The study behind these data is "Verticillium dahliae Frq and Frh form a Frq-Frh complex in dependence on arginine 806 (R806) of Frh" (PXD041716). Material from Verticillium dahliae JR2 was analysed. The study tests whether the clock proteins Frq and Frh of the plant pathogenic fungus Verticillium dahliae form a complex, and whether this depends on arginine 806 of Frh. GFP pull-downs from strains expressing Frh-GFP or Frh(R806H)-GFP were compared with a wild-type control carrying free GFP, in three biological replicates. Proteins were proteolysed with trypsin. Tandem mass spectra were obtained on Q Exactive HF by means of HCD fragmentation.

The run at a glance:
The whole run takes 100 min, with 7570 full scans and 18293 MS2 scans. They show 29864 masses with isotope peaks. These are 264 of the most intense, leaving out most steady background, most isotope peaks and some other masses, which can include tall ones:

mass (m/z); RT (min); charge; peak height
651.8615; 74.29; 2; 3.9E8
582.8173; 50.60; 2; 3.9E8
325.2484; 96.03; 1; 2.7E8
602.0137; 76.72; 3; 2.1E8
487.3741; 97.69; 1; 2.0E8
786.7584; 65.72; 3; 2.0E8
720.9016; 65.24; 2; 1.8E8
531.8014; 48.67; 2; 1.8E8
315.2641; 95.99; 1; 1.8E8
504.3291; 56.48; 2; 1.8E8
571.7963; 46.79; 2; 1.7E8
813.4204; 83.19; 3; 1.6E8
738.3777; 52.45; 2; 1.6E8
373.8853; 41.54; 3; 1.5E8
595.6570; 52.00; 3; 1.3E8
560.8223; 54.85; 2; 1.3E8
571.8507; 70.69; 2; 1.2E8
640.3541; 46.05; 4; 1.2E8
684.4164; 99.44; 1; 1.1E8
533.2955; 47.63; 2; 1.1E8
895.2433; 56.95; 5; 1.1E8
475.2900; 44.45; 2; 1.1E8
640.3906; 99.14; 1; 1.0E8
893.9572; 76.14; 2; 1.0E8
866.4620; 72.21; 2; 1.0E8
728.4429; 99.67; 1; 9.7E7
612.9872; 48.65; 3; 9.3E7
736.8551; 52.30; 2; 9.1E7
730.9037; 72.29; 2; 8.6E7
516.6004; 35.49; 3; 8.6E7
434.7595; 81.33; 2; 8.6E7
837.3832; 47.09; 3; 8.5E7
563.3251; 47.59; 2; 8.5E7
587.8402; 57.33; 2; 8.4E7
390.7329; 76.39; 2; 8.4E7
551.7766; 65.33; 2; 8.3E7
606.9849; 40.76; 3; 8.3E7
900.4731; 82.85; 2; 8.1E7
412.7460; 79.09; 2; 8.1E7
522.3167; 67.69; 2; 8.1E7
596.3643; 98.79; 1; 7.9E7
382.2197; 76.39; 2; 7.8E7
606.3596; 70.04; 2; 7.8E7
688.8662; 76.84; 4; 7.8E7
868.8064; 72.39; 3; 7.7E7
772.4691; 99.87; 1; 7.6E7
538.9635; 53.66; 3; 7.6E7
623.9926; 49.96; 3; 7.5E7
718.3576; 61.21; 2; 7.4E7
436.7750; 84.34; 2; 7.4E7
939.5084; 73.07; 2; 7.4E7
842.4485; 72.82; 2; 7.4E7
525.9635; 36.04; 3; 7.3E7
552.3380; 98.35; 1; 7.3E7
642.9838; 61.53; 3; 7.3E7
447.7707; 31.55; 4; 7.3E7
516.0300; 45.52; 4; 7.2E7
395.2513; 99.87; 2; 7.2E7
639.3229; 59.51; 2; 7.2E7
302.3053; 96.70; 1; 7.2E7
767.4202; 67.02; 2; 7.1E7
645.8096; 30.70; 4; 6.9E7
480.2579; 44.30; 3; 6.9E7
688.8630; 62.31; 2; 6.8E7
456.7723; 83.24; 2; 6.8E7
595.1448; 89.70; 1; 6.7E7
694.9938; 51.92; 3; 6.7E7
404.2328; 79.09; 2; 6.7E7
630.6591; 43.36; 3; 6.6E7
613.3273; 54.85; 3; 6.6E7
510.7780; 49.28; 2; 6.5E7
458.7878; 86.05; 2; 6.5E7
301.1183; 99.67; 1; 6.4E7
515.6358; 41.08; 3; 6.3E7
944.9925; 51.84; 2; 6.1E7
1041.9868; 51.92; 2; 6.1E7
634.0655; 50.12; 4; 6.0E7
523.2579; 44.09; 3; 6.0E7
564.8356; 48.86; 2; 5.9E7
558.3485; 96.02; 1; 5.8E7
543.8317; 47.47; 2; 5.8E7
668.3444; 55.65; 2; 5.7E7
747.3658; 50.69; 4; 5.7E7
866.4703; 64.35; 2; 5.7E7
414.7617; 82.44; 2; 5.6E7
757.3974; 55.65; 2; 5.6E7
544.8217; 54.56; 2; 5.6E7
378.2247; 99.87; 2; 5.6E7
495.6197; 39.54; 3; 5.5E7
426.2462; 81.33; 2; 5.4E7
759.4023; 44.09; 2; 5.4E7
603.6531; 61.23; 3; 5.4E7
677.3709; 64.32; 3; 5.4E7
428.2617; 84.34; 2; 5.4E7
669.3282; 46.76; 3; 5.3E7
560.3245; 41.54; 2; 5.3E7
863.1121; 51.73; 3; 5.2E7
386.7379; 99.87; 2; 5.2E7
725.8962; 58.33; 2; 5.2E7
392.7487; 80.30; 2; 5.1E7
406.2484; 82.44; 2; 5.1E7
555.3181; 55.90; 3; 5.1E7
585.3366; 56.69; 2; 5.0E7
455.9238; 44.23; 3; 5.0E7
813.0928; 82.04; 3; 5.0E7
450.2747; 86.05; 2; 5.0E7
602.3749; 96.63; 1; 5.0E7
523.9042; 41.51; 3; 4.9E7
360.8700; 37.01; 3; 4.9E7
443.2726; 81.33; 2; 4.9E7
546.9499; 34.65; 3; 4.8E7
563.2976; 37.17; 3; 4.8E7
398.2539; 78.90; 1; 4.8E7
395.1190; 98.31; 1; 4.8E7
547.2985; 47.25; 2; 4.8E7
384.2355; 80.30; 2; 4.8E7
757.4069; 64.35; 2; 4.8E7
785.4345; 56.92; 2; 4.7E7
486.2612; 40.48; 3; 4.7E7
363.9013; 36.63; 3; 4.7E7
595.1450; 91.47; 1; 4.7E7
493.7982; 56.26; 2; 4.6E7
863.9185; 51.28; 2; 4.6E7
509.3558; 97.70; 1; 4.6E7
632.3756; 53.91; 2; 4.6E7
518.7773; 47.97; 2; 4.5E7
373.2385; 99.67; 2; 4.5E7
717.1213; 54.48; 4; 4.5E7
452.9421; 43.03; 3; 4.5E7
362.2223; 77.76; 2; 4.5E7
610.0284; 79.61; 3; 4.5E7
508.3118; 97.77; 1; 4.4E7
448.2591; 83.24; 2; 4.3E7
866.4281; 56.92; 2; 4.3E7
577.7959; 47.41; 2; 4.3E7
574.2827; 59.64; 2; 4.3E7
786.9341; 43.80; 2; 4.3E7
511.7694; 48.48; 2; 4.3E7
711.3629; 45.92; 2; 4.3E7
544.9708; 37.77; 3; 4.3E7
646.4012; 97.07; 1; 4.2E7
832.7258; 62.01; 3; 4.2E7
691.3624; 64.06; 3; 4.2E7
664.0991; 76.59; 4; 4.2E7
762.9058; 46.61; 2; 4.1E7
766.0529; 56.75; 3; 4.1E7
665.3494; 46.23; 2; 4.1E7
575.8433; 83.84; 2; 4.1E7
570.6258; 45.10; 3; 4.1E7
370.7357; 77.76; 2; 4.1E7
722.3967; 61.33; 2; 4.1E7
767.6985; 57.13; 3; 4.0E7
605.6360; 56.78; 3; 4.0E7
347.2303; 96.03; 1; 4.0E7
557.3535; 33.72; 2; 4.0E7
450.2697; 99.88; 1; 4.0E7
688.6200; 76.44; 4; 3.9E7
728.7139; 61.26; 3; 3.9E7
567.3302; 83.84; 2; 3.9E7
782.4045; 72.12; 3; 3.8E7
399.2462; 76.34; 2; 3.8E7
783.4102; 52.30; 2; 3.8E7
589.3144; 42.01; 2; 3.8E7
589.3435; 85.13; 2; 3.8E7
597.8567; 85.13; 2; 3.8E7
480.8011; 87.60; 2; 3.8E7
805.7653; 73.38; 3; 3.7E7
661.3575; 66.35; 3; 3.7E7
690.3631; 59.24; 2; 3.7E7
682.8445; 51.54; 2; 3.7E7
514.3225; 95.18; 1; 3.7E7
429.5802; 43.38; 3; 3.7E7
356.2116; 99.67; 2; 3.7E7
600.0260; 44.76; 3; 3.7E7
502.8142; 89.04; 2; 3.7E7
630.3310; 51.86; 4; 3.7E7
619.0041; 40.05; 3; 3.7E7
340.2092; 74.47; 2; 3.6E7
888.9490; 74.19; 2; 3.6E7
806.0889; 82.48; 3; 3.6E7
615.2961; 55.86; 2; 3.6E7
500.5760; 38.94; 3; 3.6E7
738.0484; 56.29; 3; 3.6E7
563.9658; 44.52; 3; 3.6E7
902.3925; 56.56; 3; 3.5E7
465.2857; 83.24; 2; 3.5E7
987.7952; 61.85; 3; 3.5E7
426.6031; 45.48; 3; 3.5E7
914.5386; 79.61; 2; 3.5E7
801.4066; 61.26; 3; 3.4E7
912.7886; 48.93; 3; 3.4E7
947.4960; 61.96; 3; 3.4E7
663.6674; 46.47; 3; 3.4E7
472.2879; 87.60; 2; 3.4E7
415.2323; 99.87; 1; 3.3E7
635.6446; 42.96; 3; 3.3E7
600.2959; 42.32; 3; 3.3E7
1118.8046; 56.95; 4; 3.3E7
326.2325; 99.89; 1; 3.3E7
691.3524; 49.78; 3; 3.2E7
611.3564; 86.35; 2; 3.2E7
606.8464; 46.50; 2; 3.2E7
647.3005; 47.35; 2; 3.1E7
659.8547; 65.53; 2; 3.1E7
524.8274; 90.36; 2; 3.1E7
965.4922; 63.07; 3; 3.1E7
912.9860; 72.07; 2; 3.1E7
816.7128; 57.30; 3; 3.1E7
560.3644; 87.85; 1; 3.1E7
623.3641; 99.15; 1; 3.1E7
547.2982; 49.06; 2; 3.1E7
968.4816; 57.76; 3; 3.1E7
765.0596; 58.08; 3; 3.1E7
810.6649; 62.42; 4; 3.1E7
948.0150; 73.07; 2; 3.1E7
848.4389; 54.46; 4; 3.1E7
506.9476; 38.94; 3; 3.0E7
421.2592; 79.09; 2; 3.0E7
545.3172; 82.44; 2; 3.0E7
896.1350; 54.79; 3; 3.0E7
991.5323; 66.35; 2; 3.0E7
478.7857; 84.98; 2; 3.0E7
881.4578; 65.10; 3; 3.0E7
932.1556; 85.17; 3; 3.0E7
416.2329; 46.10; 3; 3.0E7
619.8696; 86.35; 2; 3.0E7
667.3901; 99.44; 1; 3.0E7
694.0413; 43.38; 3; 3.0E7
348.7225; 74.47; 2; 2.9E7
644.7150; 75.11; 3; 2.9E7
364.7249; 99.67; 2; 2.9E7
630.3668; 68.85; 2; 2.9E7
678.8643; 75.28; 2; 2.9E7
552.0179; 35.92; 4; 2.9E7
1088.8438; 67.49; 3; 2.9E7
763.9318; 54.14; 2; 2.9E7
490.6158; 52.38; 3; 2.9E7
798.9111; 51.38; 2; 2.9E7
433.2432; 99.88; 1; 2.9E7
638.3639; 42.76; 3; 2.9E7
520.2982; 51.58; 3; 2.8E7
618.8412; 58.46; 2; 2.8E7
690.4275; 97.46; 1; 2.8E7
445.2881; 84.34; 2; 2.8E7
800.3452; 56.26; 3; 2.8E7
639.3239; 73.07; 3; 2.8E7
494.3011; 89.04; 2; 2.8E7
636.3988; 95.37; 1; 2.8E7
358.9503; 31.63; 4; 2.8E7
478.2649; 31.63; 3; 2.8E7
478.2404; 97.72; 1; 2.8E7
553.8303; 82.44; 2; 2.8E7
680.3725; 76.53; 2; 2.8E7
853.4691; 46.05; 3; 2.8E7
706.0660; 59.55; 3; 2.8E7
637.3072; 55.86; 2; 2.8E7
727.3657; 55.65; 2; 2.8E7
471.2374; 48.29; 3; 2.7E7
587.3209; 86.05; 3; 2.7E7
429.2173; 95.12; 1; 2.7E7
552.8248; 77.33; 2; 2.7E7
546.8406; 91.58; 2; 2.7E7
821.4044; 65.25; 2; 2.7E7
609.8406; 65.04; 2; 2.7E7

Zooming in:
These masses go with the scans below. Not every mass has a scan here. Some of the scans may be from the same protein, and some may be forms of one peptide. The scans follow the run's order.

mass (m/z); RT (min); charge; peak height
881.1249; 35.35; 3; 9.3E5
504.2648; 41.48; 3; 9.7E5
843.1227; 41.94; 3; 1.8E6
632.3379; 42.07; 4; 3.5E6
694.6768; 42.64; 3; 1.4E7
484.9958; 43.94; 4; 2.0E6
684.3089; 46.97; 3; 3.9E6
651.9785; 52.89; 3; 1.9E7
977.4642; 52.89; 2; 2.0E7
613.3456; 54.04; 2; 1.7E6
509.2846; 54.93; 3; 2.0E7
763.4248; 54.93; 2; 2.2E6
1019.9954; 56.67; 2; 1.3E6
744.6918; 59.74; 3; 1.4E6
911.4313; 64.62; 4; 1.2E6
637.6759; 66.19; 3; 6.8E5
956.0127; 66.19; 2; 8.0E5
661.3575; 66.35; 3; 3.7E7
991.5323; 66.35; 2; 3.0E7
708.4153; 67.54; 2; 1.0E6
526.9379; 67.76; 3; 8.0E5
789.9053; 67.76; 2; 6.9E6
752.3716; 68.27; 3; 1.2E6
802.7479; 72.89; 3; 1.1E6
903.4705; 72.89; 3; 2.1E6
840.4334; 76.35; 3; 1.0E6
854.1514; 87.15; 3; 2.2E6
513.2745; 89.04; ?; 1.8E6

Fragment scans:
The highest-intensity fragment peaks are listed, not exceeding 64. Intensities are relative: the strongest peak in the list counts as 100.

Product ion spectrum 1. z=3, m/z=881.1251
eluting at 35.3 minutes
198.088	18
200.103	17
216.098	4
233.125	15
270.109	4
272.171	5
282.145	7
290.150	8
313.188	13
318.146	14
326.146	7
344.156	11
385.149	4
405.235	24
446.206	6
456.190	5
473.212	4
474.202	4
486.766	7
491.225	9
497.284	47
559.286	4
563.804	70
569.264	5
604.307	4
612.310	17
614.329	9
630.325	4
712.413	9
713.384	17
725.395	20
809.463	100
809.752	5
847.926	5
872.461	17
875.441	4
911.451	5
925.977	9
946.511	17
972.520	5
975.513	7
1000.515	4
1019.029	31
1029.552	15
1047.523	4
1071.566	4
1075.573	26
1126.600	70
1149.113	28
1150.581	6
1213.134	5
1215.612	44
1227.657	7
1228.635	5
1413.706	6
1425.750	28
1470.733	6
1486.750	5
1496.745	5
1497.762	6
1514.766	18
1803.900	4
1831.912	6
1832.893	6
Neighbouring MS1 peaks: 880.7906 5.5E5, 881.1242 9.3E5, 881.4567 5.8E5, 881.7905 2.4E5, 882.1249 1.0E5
Best hit: GSAQFLSVRPGDPTTPGYPSKPGAPR isolated at M+1
Certainty: 0.99
Other possibilities: -
Peak labels: 198.088 is b3-H2O; 200.103 is int(AQ); 216.098 is b3; 270.109 is int(PGD); 272.171 is y2; 313.188 is int(PSK); 318.146 is int(PGY); 326.146 is b4-H2O; 344.156 is b4; 405.235 is y8++; 473.212 is b5-H2O; 474.202 is b5-NH3; 486.766 is y9++; 491.225 is b5; 497.284 is y5; 563.804 is y11++; 604.307 is b6; 614.329 is y12++; 630.325 is int(PGYPSK); 712.413 is y7; 713.384 is y14++; 809.463 is y8; 847.926 is y17++; 925.977 is y18++; 946.511 is b9; 972.520 is y9; 975.513 is y19++; 1019.029 is y20++; 1029.552 is y10; 1075.573 is y21++; 1126.600 is y11; 1149.113 is y22++; 1213.134 is y23++; 1215.612 is b12; 1227.657 is y12; 1413.706 is b14; 1425.750 is y14; 1496.745 is b15-H2O; 1514.766 is b15; 1803.900 is a18; 1831.912 is b18

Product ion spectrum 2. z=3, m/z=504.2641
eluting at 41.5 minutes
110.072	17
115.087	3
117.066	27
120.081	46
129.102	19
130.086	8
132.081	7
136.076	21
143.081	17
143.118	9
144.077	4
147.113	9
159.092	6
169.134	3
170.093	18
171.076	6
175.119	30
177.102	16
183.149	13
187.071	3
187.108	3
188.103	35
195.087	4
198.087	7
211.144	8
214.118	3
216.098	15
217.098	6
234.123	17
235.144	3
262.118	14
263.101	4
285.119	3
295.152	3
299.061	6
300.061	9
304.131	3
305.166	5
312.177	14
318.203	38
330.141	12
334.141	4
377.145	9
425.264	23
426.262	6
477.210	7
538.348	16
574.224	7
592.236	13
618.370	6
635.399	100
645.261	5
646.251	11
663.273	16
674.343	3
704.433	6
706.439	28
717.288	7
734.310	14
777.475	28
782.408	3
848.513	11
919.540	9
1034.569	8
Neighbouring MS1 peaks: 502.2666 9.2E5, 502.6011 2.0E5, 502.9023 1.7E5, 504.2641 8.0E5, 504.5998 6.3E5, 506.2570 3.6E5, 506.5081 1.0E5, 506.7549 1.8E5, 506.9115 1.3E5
Best hit: [+57.0215]-SANFDAAAAPLLHR
Certainty: 0.75
Other possibilities: -
Peak labels: 110.072 is imm(H); 115.087 is int(AA-CO); 117.066 is a1; 120.081 is imm(F); 143.081 is int(AA); 175.119 is y1; 183.149 is int(PL-CO); 187.071 is int(DA); 188.103 is a2; 198.087 is b2-H2O; 211.144 is int(PL); 214.118 is int(AAA); 216.098 is b2; 234.123 is int(NF-CO); 262.118 is int(NF); 263.101 is int(FD); 295.152 is y2-NH3; 312.177 is y2; 318.203 is y5++; 330.141 is b3; 334.141 is int(FDA); 377.145 is int(NFD); 425.264 is y3; 477.210 is b4; 538.348 is y4; 574.224 is b5-H2O; 592.236 is b5; 618.370 is y5-NH3; 635.399 is y5; 645.261 is b6-H2O; 646.251 is b6-NH3; 663.273 is b6; 706.439 is y6; 717.288 is b7-NH3; 734.310 is b7; 777.475 is y7; 848.513 is y8; 919.540 is y9; 1034.569 is y10

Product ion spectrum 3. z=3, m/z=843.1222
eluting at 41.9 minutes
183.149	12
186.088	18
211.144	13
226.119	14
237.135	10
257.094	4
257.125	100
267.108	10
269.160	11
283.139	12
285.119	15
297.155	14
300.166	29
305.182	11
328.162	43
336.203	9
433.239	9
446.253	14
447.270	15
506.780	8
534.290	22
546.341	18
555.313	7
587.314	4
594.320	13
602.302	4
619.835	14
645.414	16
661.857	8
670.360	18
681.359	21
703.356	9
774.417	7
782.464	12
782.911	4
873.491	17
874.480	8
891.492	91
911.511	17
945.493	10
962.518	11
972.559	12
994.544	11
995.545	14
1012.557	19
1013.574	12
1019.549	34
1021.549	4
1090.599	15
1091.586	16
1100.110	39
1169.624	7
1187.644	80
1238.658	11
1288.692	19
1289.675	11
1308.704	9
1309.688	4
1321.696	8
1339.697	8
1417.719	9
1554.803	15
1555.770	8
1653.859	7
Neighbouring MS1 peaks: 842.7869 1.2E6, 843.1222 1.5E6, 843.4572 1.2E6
Best hit: AANAPIVHVVHETPAGAPLFTQGTK isolated at M+1
Certainty: 0.99
Other possibilities: -
Peak labels: 183.149 is int(PI-CO); 186.088 is int(AN); 211.144 is int(PI); 226.119 is int(PAG); 237.135 is int(VH); 257.125 is b3; 267.108 is int(HE); 283.139 is int(NAP); 297.155 is int(PAGA); 300.166 is a4; 305.182 is y3; 328.162 is b4; 336.203 is int(VHV); 433.239 is y4; 446.253 is y8++; 447.270 is int(PIVH); 534.290 is y5; 546.341 is int(PIVHV); 555.313 is b11++; 594.320 is y12++; 619.835 is b12++; 661.857 is b13-NH3++; 670.360 is b13++; 681.359 is y6; 774.417 is b8; 782.911 is b16++; 873.491 is b9; 874.480 is y8-NH3; 891.492 is y8; 945.493 is y18++; 962.518 is y9; 972.559 is b10; 1019.549 is y10; 1090.599 is y11; 1091.586 is y21-NH3++; 1100.110 is y21++; 1169.624 is y12-H2O; 1187.644 is y12; 1238.658 is b12; 1288.692 is y13; 1321.696 is b13-H2O; 1339.697 is b13; 1417.719 is y14; 1554.803 is y15; 1653.859 is y16

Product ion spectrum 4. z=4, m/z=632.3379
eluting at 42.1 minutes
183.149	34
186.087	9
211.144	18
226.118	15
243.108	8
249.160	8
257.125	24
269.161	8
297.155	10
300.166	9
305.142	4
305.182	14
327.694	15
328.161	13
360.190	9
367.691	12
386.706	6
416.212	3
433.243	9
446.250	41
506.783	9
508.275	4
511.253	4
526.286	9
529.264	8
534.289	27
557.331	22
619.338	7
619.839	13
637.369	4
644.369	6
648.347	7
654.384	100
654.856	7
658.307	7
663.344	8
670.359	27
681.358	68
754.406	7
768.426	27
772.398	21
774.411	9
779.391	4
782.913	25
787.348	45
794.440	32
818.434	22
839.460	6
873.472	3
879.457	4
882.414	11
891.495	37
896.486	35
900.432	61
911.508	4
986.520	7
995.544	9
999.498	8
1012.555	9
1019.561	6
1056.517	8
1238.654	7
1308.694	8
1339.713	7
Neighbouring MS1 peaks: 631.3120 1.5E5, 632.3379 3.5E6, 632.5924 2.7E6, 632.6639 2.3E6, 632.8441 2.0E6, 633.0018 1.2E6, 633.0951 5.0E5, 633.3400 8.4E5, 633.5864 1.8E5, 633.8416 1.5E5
Best hit: AANAPIVHVVHETPAGAPLFTQGTK
Certainty: 0.90
Other possibilities: -
Peak labels: 183.149 is int(PI-CO); 186.087 is int(AN); 211.144 is int(PI); 226.118 is int(PAG); 257.125 is b3; 297.155 is int(PAGA); 300.166 is a4; 305.182 is y3; 328.161 is b4; 416.212 is y4-NH3; 433.243 is y4; 446.250 is y8++; 534.289 is y5; 619.839 is b12++; 637.369 is b7; 663.344 is y6-H2O; 670.359 is b13++; 681.358 is y6; 754.406 is b15++; 782.913 is b16++; 794.440 is y7; 818.434 is b17++; 891.495 is y8; 986.520 is y19-NH3++; 1019.561 is y10; 1238.654 is b12; 1339.713 is b13

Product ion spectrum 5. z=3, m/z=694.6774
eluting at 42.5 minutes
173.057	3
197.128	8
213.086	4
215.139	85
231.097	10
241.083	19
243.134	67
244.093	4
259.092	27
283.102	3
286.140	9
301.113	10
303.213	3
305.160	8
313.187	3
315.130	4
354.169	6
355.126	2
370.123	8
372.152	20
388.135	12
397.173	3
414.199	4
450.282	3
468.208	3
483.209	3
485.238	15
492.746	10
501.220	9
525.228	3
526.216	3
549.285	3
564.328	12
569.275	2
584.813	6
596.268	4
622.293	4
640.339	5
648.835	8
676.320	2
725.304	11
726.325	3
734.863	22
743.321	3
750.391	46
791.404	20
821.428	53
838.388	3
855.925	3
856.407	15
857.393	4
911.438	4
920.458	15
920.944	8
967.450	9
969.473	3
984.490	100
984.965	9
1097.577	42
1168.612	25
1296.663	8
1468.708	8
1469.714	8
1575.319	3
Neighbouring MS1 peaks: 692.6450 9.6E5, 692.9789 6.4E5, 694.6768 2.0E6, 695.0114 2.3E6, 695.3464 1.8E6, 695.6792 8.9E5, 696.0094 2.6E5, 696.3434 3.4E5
Best hit: IEEELGDQAIYAGENFRK
Certainty: 0.99
Other possibilities: -
Peak labels: 173.057 is int(GD); 215.139 is a2; 231.097 is int(EE-CO); 241.083 is int(EE-H2O); 243.134 is b2; 244.093 is int(DQ); 259.092 is int(EE); 286.140 is int(LGD); 301.113 is int(GDQ); 303.213 is y2; 313.187 is int(QAI); 315.130 is int(DQA); 354.169 is b3-H2O; 370.123 is int(EEE-H2O); 372.152 is int(GDQA); 388.135 is int(EEE); 414.199 is int(LGDQ); 450.282 is y3; 483.209 is b4-H2O; 492.746 is y8++; 501.220 is b4; 549.285 is y9++; 564.328 is y4; 584.813 is y10++; 648.835 is y11++; 734.863 is y13++; 750.391 is y6; 791.404 is y14++; 821.428 is y7; 855.925 is y15++; 911.438 is y16-H2O++; 920.458 is y16++; 967.450 is b9-H2O; 984.490 is y8; 984.965 is y17++; 1097.577 is y9; 1168.612 is y10; 1296.663 is y11; 1468.708 is y13; 1469.714 is y13 M+1

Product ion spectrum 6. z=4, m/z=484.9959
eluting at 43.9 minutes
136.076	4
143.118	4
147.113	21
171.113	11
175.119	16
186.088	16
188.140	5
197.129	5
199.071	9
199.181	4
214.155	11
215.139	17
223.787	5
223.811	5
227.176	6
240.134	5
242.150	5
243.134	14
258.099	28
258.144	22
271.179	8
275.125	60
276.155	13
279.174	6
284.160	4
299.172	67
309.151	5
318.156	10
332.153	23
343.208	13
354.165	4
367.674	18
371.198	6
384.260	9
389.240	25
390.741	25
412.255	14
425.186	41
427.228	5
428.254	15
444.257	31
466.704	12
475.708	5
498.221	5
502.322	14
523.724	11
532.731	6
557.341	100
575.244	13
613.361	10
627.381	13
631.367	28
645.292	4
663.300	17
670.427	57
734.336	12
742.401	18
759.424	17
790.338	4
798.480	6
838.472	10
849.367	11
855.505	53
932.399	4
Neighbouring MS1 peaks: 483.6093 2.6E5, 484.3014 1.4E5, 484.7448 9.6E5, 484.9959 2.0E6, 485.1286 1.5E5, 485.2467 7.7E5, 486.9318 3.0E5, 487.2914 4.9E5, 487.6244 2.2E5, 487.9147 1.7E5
Best hit: HHPGSFADTNLQEILEK isolated at M+1
Certainty: 0.99
Other possibilities: -
Peak labels: 147.113 is y1; 258.144 is y2-H2O; 275.125 is b2; 276.155 is y2; 332.153 is b6++; 354.165 is b3-H2O; 367.674 is b7++; 389.240 is y3; 425.186 is b8++; 466.704 is b9-H2O++; 475.708 is b9++; 498.221 is b5-H2O; 502.322 is y4; 523.724 is b10-H2O++; 532.731 is b10++; 575.244 is int(PGSFAD); 613.361 is y5-H2O; 631.367 is y5; 645.292 is b6-H2O; 663.300 is b6; 734.336 is b7; 742.401 is y6-NH3; 759.424 is y6; 849.367 is b8; 932.399 is b9-H2O

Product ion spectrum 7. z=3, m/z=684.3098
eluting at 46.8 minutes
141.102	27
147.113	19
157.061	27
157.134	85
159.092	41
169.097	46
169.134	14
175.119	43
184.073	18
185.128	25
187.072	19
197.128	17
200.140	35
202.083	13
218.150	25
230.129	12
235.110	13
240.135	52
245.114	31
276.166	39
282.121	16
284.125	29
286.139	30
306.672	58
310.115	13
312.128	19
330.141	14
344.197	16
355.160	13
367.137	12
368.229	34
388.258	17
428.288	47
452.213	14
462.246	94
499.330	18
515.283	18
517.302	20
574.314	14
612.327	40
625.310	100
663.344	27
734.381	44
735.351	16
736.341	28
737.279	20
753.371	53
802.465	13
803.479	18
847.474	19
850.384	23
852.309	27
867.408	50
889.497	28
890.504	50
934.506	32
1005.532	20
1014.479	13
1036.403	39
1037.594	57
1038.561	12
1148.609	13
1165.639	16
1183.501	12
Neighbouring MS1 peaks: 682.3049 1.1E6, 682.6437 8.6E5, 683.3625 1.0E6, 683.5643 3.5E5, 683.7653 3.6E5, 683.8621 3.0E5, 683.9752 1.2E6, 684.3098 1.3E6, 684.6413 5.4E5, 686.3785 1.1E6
Best hit: ALN[+0.9840]GHGPSADDFNQYWTR isolated at M+1
Certainty: 0.90
Other possibilities: -
Peak labels: 157.134 is a2; 159.092 is imm(W); 175.119 is y1; 185.128 is b2; 276.166 is y2; 286.139 is int(LN[+0.9840]G); 310.115 is int(N[+0.9840]GH); 367.137 is int(N[+0.9840]GHG); 462.246 is y3; 625.310 is y4; 736.341 is y5-NH3; 753.371 is y5; 850.384 is y6-NH3; 867.408 is y6; 1014.479 is y7; 1183.501 is b12

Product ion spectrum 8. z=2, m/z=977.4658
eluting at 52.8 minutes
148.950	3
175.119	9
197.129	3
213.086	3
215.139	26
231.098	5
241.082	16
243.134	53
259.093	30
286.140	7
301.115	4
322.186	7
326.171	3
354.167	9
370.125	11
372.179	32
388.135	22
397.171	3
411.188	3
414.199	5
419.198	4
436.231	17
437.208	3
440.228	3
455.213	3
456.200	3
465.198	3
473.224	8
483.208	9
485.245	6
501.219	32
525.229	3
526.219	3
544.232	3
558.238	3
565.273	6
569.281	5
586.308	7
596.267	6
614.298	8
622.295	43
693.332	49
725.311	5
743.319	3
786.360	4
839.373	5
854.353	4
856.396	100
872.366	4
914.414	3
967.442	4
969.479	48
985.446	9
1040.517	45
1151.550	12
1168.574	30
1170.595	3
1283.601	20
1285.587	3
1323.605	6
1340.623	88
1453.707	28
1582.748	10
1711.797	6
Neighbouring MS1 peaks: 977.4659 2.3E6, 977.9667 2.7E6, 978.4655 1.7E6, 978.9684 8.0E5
Against scan 5, the neutral mass is about 128.09 Da lighter. Recurring here: scan 5's b2 and b4. Shifted by that mass: scan 5's y2 to 175.119 (y1 here), y3 to 322.186 (y2 here), y4 to 436.231 (y3 here), y6 to 622.295 (y5 here), y7 to 693.332 (y6 here).
Best hit: IEEELGDQAIYAGENFR
Certainty: 0.99
Other possibilities: -
Peak labels: 175.119 is y1; 215.139 is a2; 231.098 is int(EE-CO); 241.082 is int(EE-H2O); 243.134 is b2; 259.093 is int(EE); 286.140 is int(LGD); 301.115 is int(GDQ); 322.186 is y2; 354.167 is b3-H2O; 370.125 is int(EEE-H2O); 372.179 is b3; 388.135 is int(EEE); 414.199 is int(LGDQ); 436.231 is y3; 473.224 is a4; 483.208 is b4-H2O; 485.245 is y8++; 501.219 is b4; 565.273 is y4; 586.308 is a5; 614.298 is b5; 622.295 is y5; 693.332 is y6; 839.373 is y7-NH3; 856.396 is y7; 914.414 is b8; 967.442 is b9-H2O; 969.479 is y8; 985.446 is b9; 1040.517 is y9; 1151.550 is y10-NH3; 1168.574 is y10; 1283.601 is y11; 1323.605 is y12-NH3; 1340.623 is y12; 1453.707 is y13; 1582.748 is y14; 1711.797 is y15

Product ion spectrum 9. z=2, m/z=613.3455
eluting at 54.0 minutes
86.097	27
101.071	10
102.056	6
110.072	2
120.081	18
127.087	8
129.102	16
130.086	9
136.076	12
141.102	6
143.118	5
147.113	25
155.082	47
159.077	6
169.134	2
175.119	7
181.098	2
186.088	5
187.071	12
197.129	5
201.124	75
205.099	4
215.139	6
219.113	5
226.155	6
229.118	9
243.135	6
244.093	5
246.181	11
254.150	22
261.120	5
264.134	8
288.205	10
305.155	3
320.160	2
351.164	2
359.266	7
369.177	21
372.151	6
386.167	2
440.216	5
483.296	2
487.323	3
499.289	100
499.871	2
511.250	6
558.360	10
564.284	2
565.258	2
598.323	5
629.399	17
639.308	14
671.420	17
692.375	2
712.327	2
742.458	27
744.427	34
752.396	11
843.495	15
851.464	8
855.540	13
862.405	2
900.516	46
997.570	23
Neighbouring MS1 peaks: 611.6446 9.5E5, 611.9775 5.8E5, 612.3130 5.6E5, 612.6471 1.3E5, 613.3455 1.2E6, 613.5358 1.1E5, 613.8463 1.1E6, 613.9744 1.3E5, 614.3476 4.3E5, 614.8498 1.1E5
Best hit: DIPGVDAAQLVK
Certainty: 0.99
Other possibilities: -
Peak labels: 86.097 is imm(L/I); 101.071 is imm(Q); 127.087 is int(PG-CO); 129.102 is y1-H2O; 130.086 is y1-NH3; 147.113 is y1; 155.082 is int(PG); 159.077 is int(DA-CO); 187.071 is int(DA); 201.124 is a2; 229.118 is b2; 246.181 is y2; 254.150 is int(PGV); 359.266 is y3; 369.177 is int(PGVD); 386.167 is int(DAAQ); 440.216 is int(PGVDA); 487.323 is y4; 499.289 is y10++; 511.250 is int(PGVDAA); 558.360 is y5; 629.399 is y6; 744.427 is y7; 843.495 is y8; 900.516 is y9; 997.570 is y10

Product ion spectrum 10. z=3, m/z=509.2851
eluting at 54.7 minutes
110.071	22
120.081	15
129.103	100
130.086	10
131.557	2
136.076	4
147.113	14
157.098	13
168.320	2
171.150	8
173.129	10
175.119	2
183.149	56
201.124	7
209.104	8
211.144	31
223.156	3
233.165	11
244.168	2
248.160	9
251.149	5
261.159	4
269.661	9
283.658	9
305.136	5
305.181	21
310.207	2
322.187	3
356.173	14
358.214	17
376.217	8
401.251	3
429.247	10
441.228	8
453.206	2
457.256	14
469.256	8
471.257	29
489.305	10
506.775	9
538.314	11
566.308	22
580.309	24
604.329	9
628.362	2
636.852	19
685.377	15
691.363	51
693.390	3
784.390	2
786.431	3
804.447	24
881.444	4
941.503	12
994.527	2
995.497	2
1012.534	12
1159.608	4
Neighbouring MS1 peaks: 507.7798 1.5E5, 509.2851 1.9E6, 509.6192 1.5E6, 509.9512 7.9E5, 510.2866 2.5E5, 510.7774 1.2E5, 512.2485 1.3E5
Best hit: GVPLFAHISDLAGTK
Certainty: 0.99
Other possibilities: -
Peak labels: 110.071 is imm(H); 120.081 is imm(F); 129.103 is a2; 130.086 is y1-NH3; 147.113 is y1; 157.098 is b2; 173.129 is int(IS-CO); 183.149 is int(PL-CO); 201.124 is int(IS); 209.104 is int(AH); 211.144 is int(PL); 223.156 is int(HI-CO); 233.165 is int(LF-CO); 248.160 is y2; 251.149 is int(HI); 261.159 is int(LF); 305.181 is y3; 322.187 is int(AHI); 356.173 is int(FAH); 358.214 is int(PLF); 376.217 is y4; 429.247 is int(PLFA); 457.256 is y13+++; 469.256 is int(LFAH); 471.257 is y9++; 489.305 is y5; 506.775 is y10++; 566.308 is int(PLFAH); 580.309 is y11++; 604.329 is y6; 636.852 is y12++; 685.377 is y13++; 691.363 is y7; 786.431 is y8-H2O; 804.447 is y8; 941.503 is y9; 994.527 is y10-H2O; 1012.534 is y10; 1159.608 is y11

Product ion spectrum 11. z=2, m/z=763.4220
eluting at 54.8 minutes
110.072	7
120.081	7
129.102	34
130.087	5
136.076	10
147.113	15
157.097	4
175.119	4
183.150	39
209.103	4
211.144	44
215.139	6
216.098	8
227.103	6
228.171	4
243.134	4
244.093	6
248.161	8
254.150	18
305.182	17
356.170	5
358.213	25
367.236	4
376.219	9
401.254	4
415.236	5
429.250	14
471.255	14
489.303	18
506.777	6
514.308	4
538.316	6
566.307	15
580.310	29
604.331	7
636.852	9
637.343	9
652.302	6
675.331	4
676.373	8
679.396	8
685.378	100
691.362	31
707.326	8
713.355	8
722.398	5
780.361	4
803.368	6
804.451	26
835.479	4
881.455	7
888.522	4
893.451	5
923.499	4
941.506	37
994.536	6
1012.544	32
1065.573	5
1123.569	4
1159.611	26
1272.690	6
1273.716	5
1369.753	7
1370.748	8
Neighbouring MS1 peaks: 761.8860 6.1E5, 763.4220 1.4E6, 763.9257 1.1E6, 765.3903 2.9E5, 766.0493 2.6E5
The same neutral mass as scan 10, at another charge and at about the same time. Shared peaks include scan 10's y9, y9++, y10, y10++, y11, y11++, y12++ and y13++.
Best hit: GVPLFAHISDLAGTK
Certainty: 0.99
Other possibilities: -
Peak labels: 110.072 is imm(H); 120.081 is imm(F); 129.102 is a2; 130.087 is y1-NH3; 147.113 is y1; 157.097 is b2; 183.150 is int(PL-CO); 209.103 is int(AH); 211.144 is int(PL); 248.161 is y2; 254.150 is b3; 305.182 is y3; 356.170 is int(FAH); 358.213 is y4-H2O; 367.236 is b4; 376.219 is y4; 429.250 is int(PLFA); 471.255 is y9++; 489.303 is y5; 506.777 is y10++; 514.308 is b5; 566.307 is int(PLFAH); 580.310 is y11++; 604.331 is y6; 636.852 is y12++; 676.373 is y13-H2O++; 679.396 is int(PLFAHI); 685.378 is y13++; 691.362 is y7; 722.398 is b7; 804.451 is y8; 835.479 is b8; 923.499 is y9-H2O; 941.506 is y9; 994.536 is y10-H2O; 1012.544 is y10; 1159.611 is y11; 1272.690 is y12; 1369.753 is y13; 1370.748 is y13 M+1

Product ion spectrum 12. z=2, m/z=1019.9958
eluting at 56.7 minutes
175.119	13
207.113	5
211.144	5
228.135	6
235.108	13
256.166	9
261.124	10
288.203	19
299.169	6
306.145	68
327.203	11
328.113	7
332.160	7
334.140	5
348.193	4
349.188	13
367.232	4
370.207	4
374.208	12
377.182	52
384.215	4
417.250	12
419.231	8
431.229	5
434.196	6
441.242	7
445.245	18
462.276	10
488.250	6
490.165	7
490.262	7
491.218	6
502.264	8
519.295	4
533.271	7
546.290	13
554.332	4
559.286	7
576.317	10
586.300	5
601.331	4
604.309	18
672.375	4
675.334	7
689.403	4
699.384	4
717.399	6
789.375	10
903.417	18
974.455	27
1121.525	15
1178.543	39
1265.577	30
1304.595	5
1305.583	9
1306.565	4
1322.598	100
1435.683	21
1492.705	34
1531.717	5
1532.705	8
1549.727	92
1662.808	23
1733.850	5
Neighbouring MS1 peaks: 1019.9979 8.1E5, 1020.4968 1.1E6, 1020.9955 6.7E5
Best hit: AAYALGGLGSGFANNEEELR
Certainty: 0.99
Other possibilities: -
Peak labels: 175.119 is y1; 207.113 is int(AY-CO); 228.135 is int(LGG); 235.108 is int(AY); 288.203 is y2; 306.145 is b3; 348.193 is int(YAL); 349.188 is a4; 377.182 is b4; 417.250 is y3; 419.231 is int(AYAL); 490.262 is b5; 546.290 is y4; 576.317 is a7; 586.300 is b7-H2O; 604.309 is b7; 675.334 is y5; 689.403 is a8; 699.384 is b8-H2O; 717.399 is b8; 789.375 is y6; 903.417 is y7; 974.455 is y8; 1121.525 is y9; 1178.543 is y10; 1265.577 is y11; 1304.595 is y12-H2O; 1305.583 is y12-NH3; 1322.598 is y12; 1435.683 is y13; 1492.705 is y14; 1531.717 is y15-H2O; 1532.705 is y15-NH3; 1549.727 is y15; 1662.808 is y16; 1733.850 is y17

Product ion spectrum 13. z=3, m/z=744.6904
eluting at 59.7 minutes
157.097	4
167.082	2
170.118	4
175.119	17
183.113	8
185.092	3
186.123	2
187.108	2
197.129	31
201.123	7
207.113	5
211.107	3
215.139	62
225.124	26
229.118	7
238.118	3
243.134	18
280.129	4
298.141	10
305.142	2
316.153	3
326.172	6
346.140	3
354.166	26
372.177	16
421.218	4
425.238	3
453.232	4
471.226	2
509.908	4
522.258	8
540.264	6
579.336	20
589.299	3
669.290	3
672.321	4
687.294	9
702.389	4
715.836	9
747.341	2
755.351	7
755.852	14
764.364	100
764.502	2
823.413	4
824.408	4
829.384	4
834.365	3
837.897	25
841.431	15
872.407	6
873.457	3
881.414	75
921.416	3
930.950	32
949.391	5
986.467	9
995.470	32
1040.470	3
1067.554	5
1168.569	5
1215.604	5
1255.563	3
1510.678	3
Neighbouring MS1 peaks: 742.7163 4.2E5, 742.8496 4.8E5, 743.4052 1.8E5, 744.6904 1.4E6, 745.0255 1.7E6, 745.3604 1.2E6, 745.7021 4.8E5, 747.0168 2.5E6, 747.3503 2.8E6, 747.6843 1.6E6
Best hit: EIEVSFPSASQTDFDFTRR
Certainty: 0.99
Other possibilities: -
Peak labels: 157.097 is int(PS-CO); 167.082 is int(PS-H2O); 175.119 is y1; 185.092 is int(PS); 187.108 is int(VS); 201.123 is int(EV-CO); 211.107 is int(EV-H2O); 215.139 is a2; 225.124 is b2-H2O; 229.118 is int(EV); 243.134 is b2; 298.141 is int(EVS-H2O); 316.153 is int(EVS); 354.166 is b3-H2O; 372.177 is b3; 421.218 is y6++; 453.232 is b4-H2O; 540.264 is b5-H2O; 579.336 is y4; 672.321 is y11++; 715.836 is y12++; 755.351 is y13-H2O++; 755.852 is y13-NH3++; 764.364 is y13++; 824.408 is y6-NH3; 829.384 is y14-NH3++; 837.897 is y14++; 841.431 is y6; 872.407 is y15-H2O++; 881.414 is y15++; 930.950 is y16++; 986.467 is y17-H2O++; 995.470 is y17++; 1255.563 is y10-NH3

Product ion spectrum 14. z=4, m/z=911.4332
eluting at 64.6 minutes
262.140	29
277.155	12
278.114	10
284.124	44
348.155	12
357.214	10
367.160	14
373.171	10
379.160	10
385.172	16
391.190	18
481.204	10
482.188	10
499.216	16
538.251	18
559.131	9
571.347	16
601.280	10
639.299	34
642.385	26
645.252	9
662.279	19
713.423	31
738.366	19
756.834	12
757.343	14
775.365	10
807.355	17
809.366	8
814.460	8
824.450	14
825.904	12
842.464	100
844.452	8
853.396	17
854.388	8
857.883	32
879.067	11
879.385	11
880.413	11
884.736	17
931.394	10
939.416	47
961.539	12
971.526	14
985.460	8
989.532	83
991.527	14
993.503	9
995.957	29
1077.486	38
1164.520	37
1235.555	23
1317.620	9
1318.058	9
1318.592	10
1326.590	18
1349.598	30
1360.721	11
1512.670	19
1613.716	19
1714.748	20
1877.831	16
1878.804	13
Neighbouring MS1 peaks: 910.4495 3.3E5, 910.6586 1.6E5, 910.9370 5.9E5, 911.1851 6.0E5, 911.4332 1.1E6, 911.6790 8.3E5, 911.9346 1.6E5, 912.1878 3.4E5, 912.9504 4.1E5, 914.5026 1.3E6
Best hit: KIDTLAAEFPADTNYLYTTYNASSHDVTFEDK isolated at M+2
Certainty: 0.99
Other possibilities: -
Peak labels: 262.140 is y2; 277.155 is int(YL); 278.114 is int(NY); 284.124 is int(PAD); 348.155 is int(AEF); 357.214 is b3; 373.171 is y3-H2O; 379.160 is int(TNY); 385.172 is int(PADT); 499.216 is int(PADTN); 538.251 is y4; 571.347 is b5; 639.299 is y5; 642.385 is b6; 662.279 is int(PADTNY); 713.423 is b7; 738.366 is y6; 756.834 is y13++; 807.355 is y14++; 824.450 is b8-H2O; 825.904 is b15++; 842.464 is b8; 853.396 is y7; 857.883 is y15++; 884.736 is y23+++; 939.416 is y16++; 961.539 is a9; 971.526 is b9-H2O; 989.532 is b9; 995.957 is y17++; 1077.486 is y9; 1164.520 is y10; 1235.555 is y11; 1317.620 is b24-NH3++; 1326.590 is y23++; 1349.598 is y12; 1512.670 is y13; 1613.716 is y14; 1714.748 is y15; 1877.831 is y16

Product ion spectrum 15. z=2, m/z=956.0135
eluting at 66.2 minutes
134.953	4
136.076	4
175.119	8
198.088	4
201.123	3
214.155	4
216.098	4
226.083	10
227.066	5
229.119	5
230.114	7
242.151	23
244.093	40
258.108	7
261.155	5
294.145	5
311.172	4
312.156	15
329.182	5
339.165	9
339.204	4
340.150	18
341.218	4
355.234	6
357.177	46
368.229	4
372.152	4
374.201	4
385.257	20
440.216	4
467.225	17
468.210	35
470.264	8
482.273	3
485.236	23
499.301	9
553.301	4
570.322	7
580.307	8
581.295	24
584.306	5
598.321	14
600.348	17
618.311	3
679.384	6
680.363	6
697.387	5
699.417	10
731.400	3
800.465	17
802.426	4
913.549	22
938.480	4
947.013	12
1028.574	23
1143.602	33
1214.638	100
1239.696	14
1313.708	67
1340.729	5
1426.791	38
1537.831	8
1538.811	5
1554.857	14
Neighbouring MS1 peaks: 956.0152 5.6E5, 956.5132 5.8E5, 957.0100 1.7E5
Best hit: QDIQLVADDLTVTNPIR
Certainty: 0.99
Other possibilities: -
Peak labels: 175.119 is y1; 201.123 is int(TV); 214.155 is int(IQ-CO); 216.098 is a2; 226.083 is b2-H2O; 227.066 is b2-NH3; 229.119 is int(DI); 242.151 is int(IQ); 244.093 is b2; 329.182 is a3; 339.165 is b3-H2O; 340.150 is b3-NH3; 341.218 is int(QLV); 355.234 is int(IQL); 357.177 is b3; 368.229 is y3-NH3; 385.257 is y3; 467.225 is b4-H2O; 468.210 is b4-NH3; 470.264 is int(DIQL); 482.273 is y4-NH3; 485.236 is b4; 499.301 is y4; 570.322 is a5; 580.307 is b5-H2O; 581.295 is b5-NH3; 598.321 is b5; 600.348 is y5; 679.384 is b6-H2O; 680.363 is b6-NH3; 697.387 is b6; 699.417 is y6; 800.465 is y7; 913.549 is y8; 947.013 is prec-H2O++; 1028.574 is y9; 1143.602 is y10; 1214.638 is y11; 1313.708 is y12; 1426.791 is y13; 1537.831 is y14-NH3; 1554.857 is y14

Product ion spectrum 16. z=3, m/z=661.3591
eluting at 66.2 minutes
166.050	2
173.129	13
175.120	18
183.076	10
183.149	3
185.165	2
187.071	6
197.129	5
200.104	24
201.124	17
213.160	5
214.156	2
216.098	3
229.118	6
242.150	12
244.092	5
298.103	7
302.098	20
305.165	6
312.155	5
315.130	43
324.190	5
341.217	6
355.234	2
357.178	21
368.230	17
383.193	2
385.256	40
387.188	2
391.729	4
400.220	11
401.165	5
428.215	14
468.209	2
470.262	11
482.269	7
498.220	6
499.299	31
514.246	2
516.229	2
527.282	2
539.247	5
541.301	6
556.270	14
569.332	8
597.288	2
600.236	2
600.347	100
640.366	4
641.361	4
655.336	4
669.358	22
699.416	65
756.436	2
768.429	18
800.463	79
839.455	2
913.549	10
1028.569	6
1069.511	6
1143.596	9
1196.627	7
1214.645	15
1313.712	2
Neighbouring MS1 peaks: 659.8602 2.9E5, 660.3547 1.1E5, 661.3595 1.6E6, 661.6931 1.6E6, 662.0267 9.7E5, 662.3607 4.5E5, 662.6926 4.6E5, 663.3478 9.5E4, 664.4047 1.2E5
Compared with scan 15, this peptide measures about 71.04 Da heavier. Recurring here: that scan's y5, y6, y7, y8, y9, y10, y11 and y12. Shifted by that mass: scan 15's b2 to 315.130 (b3 here), b3 to 428.215 (b4 here), b4 to 556.270 (b5 here), b5 to 669.358 (b6 here), b6 to 768.429 (b7 here).
Best hit: AQDIQLVADDLTVTNPIR
Certainty: 0.99
Other possibilities: -
Peak labels: 173.129 is int(TV-CO); 175.120 is y1; 183.076 is b2-NH3; 185.165 is int(LV-CO); 187.071 is int(AD); 200.104 is b2; 201.124 is int(TV); 213.160 is int(LV); 214.156 is int(IQ-CO); 216.098 is int(TN); 229.118 is int(DI); 242.150 is int(IQ); 244.092 is int(QD); 298.103 is b3-NH3; 302.098 is int(ADD); 315.130 is b3; 341.217 is int(QLV); 355.234 is int(IQL); 357.178 is int(QDI); 368.230 is y3-NH3; 385.256 is y3; 391.729 is y7-H2O++; 400.220 is a4; 401.165 is int(VADD); 428.215 is b4; 470.262 is int(DIQL); 482.269 is y4-NH3; 499.299 is y4; 539.247 is b5-NH3; 556.270 is b5; 600.347 is y5; 641.361 is a6; 669.358 is b6; 699.416 is y6; 768.429 is b7; 800.463 is y7; 839.455 is b8; 913.549 is y8; 1028.569 is y9; 1069.511 is b10; 1143.596 is y10; 1196.627 is y11-H2O; 1214.645 is y11; 1313.712 is y12

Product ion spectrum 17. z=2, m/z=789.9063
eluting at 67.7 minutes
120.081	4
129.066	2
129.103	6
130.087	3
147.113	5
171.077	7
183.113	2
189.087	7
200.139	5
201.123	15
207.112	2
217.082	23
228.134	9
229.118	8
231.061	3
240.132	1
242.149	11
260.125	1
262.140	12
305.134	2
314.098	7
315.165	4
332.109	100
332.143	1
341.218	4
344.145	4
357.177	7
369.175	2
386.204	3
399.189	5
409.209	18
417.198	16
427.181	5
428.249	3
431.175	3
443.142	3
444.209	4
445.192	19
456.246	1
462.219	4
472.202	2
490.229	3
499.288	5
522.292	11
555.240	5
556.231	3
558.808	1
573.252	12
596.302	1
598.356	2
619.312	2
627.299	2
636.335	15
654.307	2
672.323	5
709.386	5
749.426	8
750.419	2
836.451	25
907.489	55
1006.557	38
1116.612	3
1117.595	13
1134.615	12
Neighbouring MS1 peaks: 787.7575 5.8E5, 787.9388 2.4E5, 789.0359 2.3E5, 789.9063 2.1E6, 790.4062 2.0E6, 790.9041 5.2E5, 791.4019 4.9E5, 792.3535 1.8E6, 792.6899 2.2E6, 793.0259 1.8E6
Best hit: TDDLQVASLNLFDK
Certainty: 0.99
Other possibilities: -
Peak labels: 120.081 is imm(F); 129.103 is y1-H2O; 130.087 is y1-NH3; 147.113 is y1; 183.113 is int(SL-H2O); 189.087 is a2; 200.139 is int(QV-CO); 201.123 is int(SL); 217.082 is b2; 228.134 is int(QV); 229.118 is int(DL); 231.061 is int(DD); 242.149 is int(LQ); 262.140 is y2; 314.098 is b3-H2O; 315.165 is int(SLN); 332.109 is b3; 341.218 is int(LQV); 344.145 is int(DDL); 357.177 is int(DLQ); 386.204 is int(QVAS); 409.209 is y3; 417.198 is a4; 427.181 is b4-H2O; 428.249 is int(SLNL); 445.192 is b4; 456.246 is int(DLQV); 472.202 is int(DDLQ); 490.229 is int(NLFD); 522.292 is y4; 555.240 is b5-H2O; 558.808 is y10-H2O++; 573.252 is b5; 619.312 is y5-NH3; 636.335 is y5; 654.307 is b6-H2O; 672.323 is b6; 749.426 is y6; 836.451 is y7; 907.489 is y8; 1006.557 is y9; 1116.612 is y10-H2O; 1117.595 is y10-NH3; 1134.615 is y10

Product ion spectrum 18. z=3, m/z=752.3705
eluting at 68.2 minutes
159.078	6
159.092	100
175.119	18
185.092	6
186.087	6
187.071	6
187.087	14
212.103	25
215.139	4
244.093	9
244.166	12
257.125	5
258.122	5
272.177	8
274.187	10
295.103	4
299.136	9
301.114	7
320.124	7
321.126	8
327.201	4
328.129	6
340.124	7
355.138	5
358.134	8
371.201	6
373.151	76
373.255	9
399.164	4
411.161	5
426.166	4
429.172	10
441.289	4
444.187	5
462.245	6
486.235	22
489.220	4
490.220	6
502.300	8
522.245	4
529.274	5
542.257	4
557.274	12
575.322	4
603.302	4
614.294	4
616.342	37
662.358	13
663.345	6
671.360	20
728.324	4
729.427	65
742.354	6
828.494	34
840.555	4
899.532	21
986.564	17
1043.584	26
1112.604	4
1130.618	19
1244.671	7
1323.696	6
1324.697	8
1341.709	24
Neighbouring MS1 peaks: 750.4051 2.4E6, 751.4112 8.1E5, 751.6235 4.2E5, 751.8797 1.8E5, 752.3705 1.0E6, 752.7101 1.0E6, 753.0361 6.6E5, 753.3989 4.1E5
Best hit: DAWIAGGAGDPNSGSAVLNEVVR
Certainty: 0.99
Other possibilities: -
Peak labels: 159.078 is a2; 159.092 is imm(W); 175.119 is y1; 186.087 is int(AGG); 187.071 is b2; 212.103 is int(PN); 244.093 is int(NE); 257.125 is int(AGGA); 258.122 is int(AW); 274.187 is y2; 299.136 is int(PNS); 301.114 is int(GAGD); 327.201 is int(VLN); 355.138 is b3-H2O; 373.151 is b3; 373.255 is y3; 486.235 is b4; 502.300 is y4; 529.274 is a5; 557.274 is b5; 614.294 is b6; 616.342 is y5; 662.358 is y13-H2O++; 671.360 is y13++; 729.427 is y6; 742.354 is b8; 828.494 is y7; 899.532 is y8; 986.564 is y9; 1043.584 is y10; 1112.604 is y11-H2O; 1130.618 is y11; 1244.671 is y12; 1323.696 is y13-H2O; 1324.697 is y13-NH3; 1341.709 is y13

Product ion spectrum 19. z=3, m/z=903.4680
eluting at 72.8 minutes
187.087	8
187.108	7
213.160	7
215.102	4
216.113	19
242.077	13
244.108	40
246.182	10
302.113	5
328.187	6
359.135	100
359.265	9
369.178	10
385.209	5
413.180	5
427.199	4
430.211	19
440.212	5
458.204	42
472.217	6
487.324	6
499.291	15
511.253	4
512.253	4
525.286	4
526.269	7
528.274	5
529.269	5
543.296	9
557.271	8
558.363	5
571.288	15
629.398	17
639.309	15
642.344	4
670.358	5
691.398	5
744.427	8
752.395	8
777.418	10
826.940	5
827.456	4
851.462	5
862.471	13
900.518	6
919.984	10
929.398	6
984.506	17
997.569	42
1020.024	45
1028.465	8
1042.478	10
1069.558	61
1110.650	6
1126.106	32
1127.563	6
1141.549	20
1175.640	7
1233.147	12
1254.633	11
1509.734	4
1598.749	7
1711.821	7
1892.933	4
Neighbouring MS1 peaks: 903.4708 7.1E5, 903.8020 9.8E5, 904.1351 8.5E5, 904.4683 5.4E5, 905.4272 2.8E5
Relative to scan 9, this peptide measures about 1482.71 Da heavier. The peaks in common include that scan's y3, y4, y5, y6, y7, y9, y10 and y10++. Shifted by that mass: that scan's b2 to 1711.821 (b16 here).
Best hit: GWDVIVAEDAVGDRDIPGVDAAQLVK
Certainty: 0.99
Other possibilities: -
Peak labels: 187.108 is int(DV-CO); 213.160 is int(VI); 215.102 is int(DV); 216.113 is a2; 244.108 is b2; 246.182 is y2; 302.113 is int(WD); 328.187 is int(DVI); 359.135 is b3; 359.265 is y3; 369.178 is int(PGVD); 430.211 is a4; 440.212 is int(PGVDA); 458.204 is b4; 487.324 is y4; 499.291 is y10++; 511.253 is int(PGVDAA); 543.296 is a5; 558.363 is y5; 571.288 is b5; 629.398 is y6; 670.358 is b6; 691.398 is y13++; 744.427 is y7; 777.418 is y15++; 862.471 is y17++; 900.518 is y9; 919.984 is y18++; 984.506 is y19++; 997.569 is y10; 1020.024 is y20++; 1069.558 is y21++; 1110.650 is y11; 1126.106 is y22++; 1175.640 is y23++; 1233.147 is y24++; 1598.749 is b15; 1711.821 is b16

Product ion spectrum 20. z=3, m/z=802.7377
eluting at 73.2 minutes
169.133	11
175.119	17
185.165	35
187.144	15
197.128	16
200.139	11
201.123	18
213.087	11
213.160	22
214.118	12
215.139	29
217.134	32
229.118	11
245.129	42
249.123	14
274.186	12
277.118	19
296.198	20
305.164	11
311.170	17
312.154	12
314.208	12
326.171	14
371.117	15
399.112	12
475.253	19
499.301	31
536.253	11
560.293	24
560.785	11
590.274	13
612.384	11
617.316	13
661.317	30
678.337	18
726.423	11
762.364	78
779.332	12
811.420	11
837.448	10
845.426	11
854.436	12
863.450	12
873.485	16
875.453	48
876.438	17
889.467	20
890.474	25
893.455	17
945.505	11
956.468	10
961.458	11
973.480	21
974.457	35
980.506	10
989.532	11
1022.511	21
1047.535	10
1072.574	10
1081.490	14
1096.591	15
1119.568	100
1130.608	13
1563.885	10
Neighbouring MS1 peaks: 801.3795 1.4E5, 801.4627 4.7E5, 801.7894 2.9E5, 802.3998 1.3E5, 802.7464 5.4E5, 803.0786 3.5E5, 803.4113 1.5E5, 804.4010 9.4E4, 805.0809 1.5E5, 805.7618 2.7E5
Best hit: ELSSSLQTDVNLPFITADSSGPK
Certainty: 0.90
Other possibilities: -
Peak labels: 215.139 is a2; 312.154 is b3-H2O; 475.253 is y5; 560.293 is y11++; 590.274 is y6; 617.316 is b6; 661.317 is y7; 762.364 is y8; 875.453 is y9; 961.458 is b9; 1022.511 is y10; 1119.568 is y11

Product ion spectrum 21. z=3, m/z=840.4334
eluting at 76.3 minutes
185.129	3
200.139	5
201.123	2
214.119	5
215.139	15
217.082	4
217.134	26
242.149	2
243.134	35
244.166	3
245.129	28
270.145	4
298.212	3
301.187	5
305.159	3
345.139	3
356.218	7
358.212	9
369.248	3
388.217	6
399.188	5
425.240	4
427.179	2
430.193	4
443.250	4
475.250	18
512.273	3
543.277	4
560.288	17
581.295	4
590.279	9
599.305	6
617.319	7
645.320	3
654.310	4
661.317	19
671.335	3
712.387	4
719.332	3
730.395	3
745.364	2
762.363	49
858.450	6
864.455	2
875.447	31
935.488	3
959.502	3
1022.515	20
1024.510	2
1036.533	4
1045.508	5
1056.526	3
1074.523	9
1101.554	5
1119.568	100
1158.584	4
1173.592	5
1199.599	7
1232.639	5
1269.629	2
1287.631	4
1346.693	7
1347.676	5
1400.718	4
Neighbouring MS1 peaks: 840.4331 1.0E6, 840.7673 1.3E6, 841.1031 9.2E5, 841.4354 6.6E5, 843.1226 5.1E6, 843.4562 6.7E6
Relative to scan 20, this peptide measures about 113.09 Da heavier. The peaks in common include scan 20's y5, y6, y7, y8, y9, y10, y11 and y11++. Shifted by that mass: scan 20's b6 to 730.395 (b7 here), b9 to 1074.523 (b10 here).
Best hit: IELSSSLQTDVNLPFITADSSGPK
Certainty: 0.99
Other possibilities: -
Peak labels: 201.123 is int(LS); 214.119 is int(VN); 215.139 is a2; 217.082 is int(TD); 217.134 is int(PF-CO); 242.149 is int(LQ); 243.134 is b2; 244.166 is y2; 245.129 is int(PF); 301.187 is y3; 345.139 is int(QTD); 356.218 is b3; 358.212 is int(LPF); 388.217 is y4; 425.240 is b4-H2O; 430.193 is int(TDVN); 443.250 is b4; 475.250 is y5; 512.273 is b5-H2O; 560.288 is y11++; 590.279 is y6; 599.305 is b6-H2O; 617.319 is b6; 645.320 is int(PFITAD); 661.317 is y7; 712.387 is b7-H2O; 730.395 is b7; 762.363 is y8; 858.450 is b8; 875.447 is y9; 959.502 is b9; 1022.515 is y10; 1056.526 is b10-H2O; 1074.523 is b10; 1101.554 is y11-H2O; 1119.568 is y11; 1173.592 is b11; 1232.639 is y12; 1269.629 is b12-H2O; 1287.631 is b12; 1346.693 is y13; 1400.718 is b13

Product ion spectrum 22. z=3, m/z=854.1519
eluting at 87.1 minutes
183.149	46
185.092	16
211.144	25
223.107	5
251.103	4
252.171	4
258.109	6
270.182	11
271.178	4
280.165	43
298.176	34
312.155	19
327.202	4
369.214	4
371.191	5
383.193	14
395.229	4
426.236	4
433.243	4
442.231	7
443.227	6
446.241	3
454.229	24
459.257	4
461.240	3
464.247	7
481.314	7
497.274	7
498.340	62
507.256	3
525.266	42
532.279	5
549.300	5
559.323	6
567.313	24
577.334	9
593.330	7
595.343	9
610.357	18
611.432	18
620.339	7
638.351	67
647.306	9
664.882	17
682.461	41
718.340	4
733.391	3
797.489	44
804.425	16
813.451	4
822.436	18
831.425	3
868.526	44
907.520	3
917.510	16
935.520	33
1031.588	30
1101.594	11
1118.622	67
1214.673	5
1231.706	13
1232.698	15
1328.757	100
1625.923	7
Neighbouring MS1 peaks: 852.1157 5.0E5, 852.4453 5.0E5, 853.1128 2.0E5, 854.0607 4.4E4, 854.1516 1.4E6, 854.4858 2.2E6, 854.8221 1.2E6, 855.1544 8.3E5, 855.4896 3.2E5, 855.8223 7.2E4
Best hit: APVDAAIPSIPSIPISYADALPILR
Certainty: 0.99
Other possibilities: -
Peak labels: 183.149 is int(IP-CO); 185.092 is int(PS); 211.144 is int(IP); 223.107 is int(SY-CO); 251.103 is int(SY); 258.109 is int(DAA); 271.178 is y2-NH3; 280.165 is int(IPS-H2O); 298.176 is int(IPS); 312.155 is int(PVD); 369.214 is int(AIPS); 371.191 is int(DAAI); 383.193 is b4; 395.229 is int(PSIP); 426.236 is a5; 454.229 is b5; 461.240 is int(PISY); 481.314 is y4-NH3; 497.274 is a6; 498.340 is y4; 507.256 is b6-H2O; 525.266 is b6; 532.279 is int(PISYA); 567.313 is int(PVDAAI); 595.343 is int(PSIPSI); 610.357 is a7; 620.339 is b7-H2O; 638.351 is b7; 647.306 is int(PISYAD); 664.882 is y12++; 682.461 is y6; 797.489 is y7; 804.425 is b9-H2O; 822.436 is b9; 868.526 is y8; 907.520 is a10; 917.510 is b10-H2O; 935.520 is b10; 1031.588 is y9; 1101.594 is b12-H2O; 1118.622 is y10; 1214.673 is b13-H2O; 1231.706 is y11; 1232.698 is b13; 1328.757 is y12; 1625.923 is y15

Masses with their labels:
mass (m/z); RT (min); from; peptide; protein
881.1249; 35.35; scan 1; GSAQFLSVRPGDPTTPGYPSKPGAPR isolated at M+1; Glutamate carboxypeptidase (A0A444S9U1)
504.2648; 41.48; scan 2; [+57.0215]-SANFDAAAAPLLHR (uncertain); Glutamate carboxypeptidase (A0A444S9U1), if the peptide is right
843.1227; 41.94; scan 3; AANAPIVHVVHETPAGAPLFTQGTK isolated at M+1; Isochorismatase-like domain-containing protein (A0A2J8BZ18)
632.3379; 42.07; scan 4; AANAPIVHVVHETPAGAPLFTQGTK; Isochorismatase-like domain-containing protein (A0A2J8BZ18)
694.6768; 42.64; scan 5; IEEELGDQAIYAGENFRK; Enolase (A0A2J8FR21)
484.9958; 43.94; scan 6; HHPGSFADTNLQEILEK isolated at M+1; Isochorismatase-like domain-containing protein (A0A2J8BZ18)
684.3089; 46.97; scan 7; ALN[+0.9840]GHGPSADDFNQYWTR isolated at M+1; Glutamate carboxypeptidase (A0A444S9U1)
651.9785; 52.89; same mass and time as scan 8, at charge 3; IEEELGDQAIYAGENFR; Enolase (A0A2J8FR21)
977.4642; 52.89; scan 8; IEEELGDQAIYAGENFR; Enolase (A0A2J8FR21)
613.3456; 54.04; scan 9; DIPGVDAAQLVK; Isochorismatase-like domain-containing protein (A0A2J8BZ18)
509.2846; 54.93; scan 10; GVPLFAHISDLAGTK; Enolase (A0A2J8FR21)
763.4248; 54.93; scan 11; GVPLFAHISDLAGTK; Enolase (A0A2J8FR21)
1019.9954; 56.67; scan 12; AAYALGGLGSGFANNEEELR; Carbamoyl phosphate synthase arginine-specific large chain, mitochondrial (A0AA45APW2)
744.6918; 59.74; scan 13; EIEVSFPSASQTDFDFTRR; 2-isopropylmalate synthase (A0A444RY83)
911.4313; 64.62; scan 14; KIDTLAAEFPADTNYLYTTYNASSHDVTFEDK isolated at M+2; Carbamoyl phosphate synthase arginine-specific large chain, mitochondrial (A0AA45APW2)
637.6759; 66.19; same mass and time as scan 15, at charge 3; QDIQLVADDLTVTNPIR; Enolase (A0A2J8FR21)
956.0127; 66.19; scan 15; QDIQLVADDLTVTNPIR; Enolase (A0A2J8FR21)
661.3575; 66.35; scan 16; AQDIQLVADDLTVTNPIR; Enolase (A0A2J8FR21)
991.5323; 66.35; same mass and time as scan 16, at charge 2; AQDIQLVADDLTVTNPIR; Enolase (A0A2J8FR21)
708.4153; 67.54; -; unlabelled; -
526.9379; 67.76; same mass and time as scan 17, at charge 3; TDDLQVASLNLFDK; Iron-sulfur cluster biogenesis chaperone, mitochondrial (A0A2J8CSB9)
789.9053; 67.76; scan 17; TDDLQVASLNLFDK; Iron-sulfur cluster biogenesis chaperone, mitochondrial (A0A2J8CSB9)
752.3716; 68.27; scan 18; DAWIAGGAGDPNSGSAVLNEVVR; Glutamate carboxypeptidase (A0A444S9U1)
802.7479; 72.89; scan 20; ELSSSLQTDVNLPFITADSSGPK; Iron-sulfur cluster biogenesis chaperone, mitochondrial (A0A2J8CSB9)
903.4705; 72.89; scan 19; GWDVIVAEDAVGDRDIPGVDAAQLVK; Isochorismatase-like domain-containing protein (A0A2J8BZ18)
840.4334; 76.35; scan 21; IELSSSLQTDVNLPFITADSSGPK; Iron-sulfur cluster biogenesis chaperone, mitochondrial (A0A2J8CSB9)
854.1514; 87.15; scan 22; APVDAAIPSIPSIPISYADALPILR; Glutamate carboxypeptidase (A0A444S9U1)
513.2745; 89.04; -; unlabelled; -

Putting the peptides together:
- Scans 1, 7, 18 and 22: 4 peptides of Glutamate carboxypeptidase (VDGE_01015, A0A444S9U1). These scans cover residues 354-422 and 480-502 of its 875 residues. Scan 2 may belong here too.
- Scans 3, 4, 6, 9 and 19: 4 peptides of Isochorismatase-like domain-containing protein (BJF96_g6706, A0A2J8BZ18). These scans cover residues 57-81, 101-117 and 145-170 of its 190 residues.
- Scans 5, 8, 10, 11, 15 and 16: 5 peptides of Enolase (BJF96_g7533, A0A2J8FR21). These scans cover residues 127-141, 314-331 and 417-434 of its 438 residues.
- Scans 12 and 14: 2 peptides of Carbamoyl phosphate synthase arginine-specific large chain, mitochondrial (BJF96_g2060, A0AA45APW2). These scans cover residues 254-273 and 603-634 of its 1168 residues.
- Scans 17, 20 and 21: 3 peptides of Iron-sulfur cluster biogenesis chaperone, mitochondrial (BJF96_g2420, A0A2J8CSB9). These scans cover residues 308-331 and 632-645 of its 672 residues.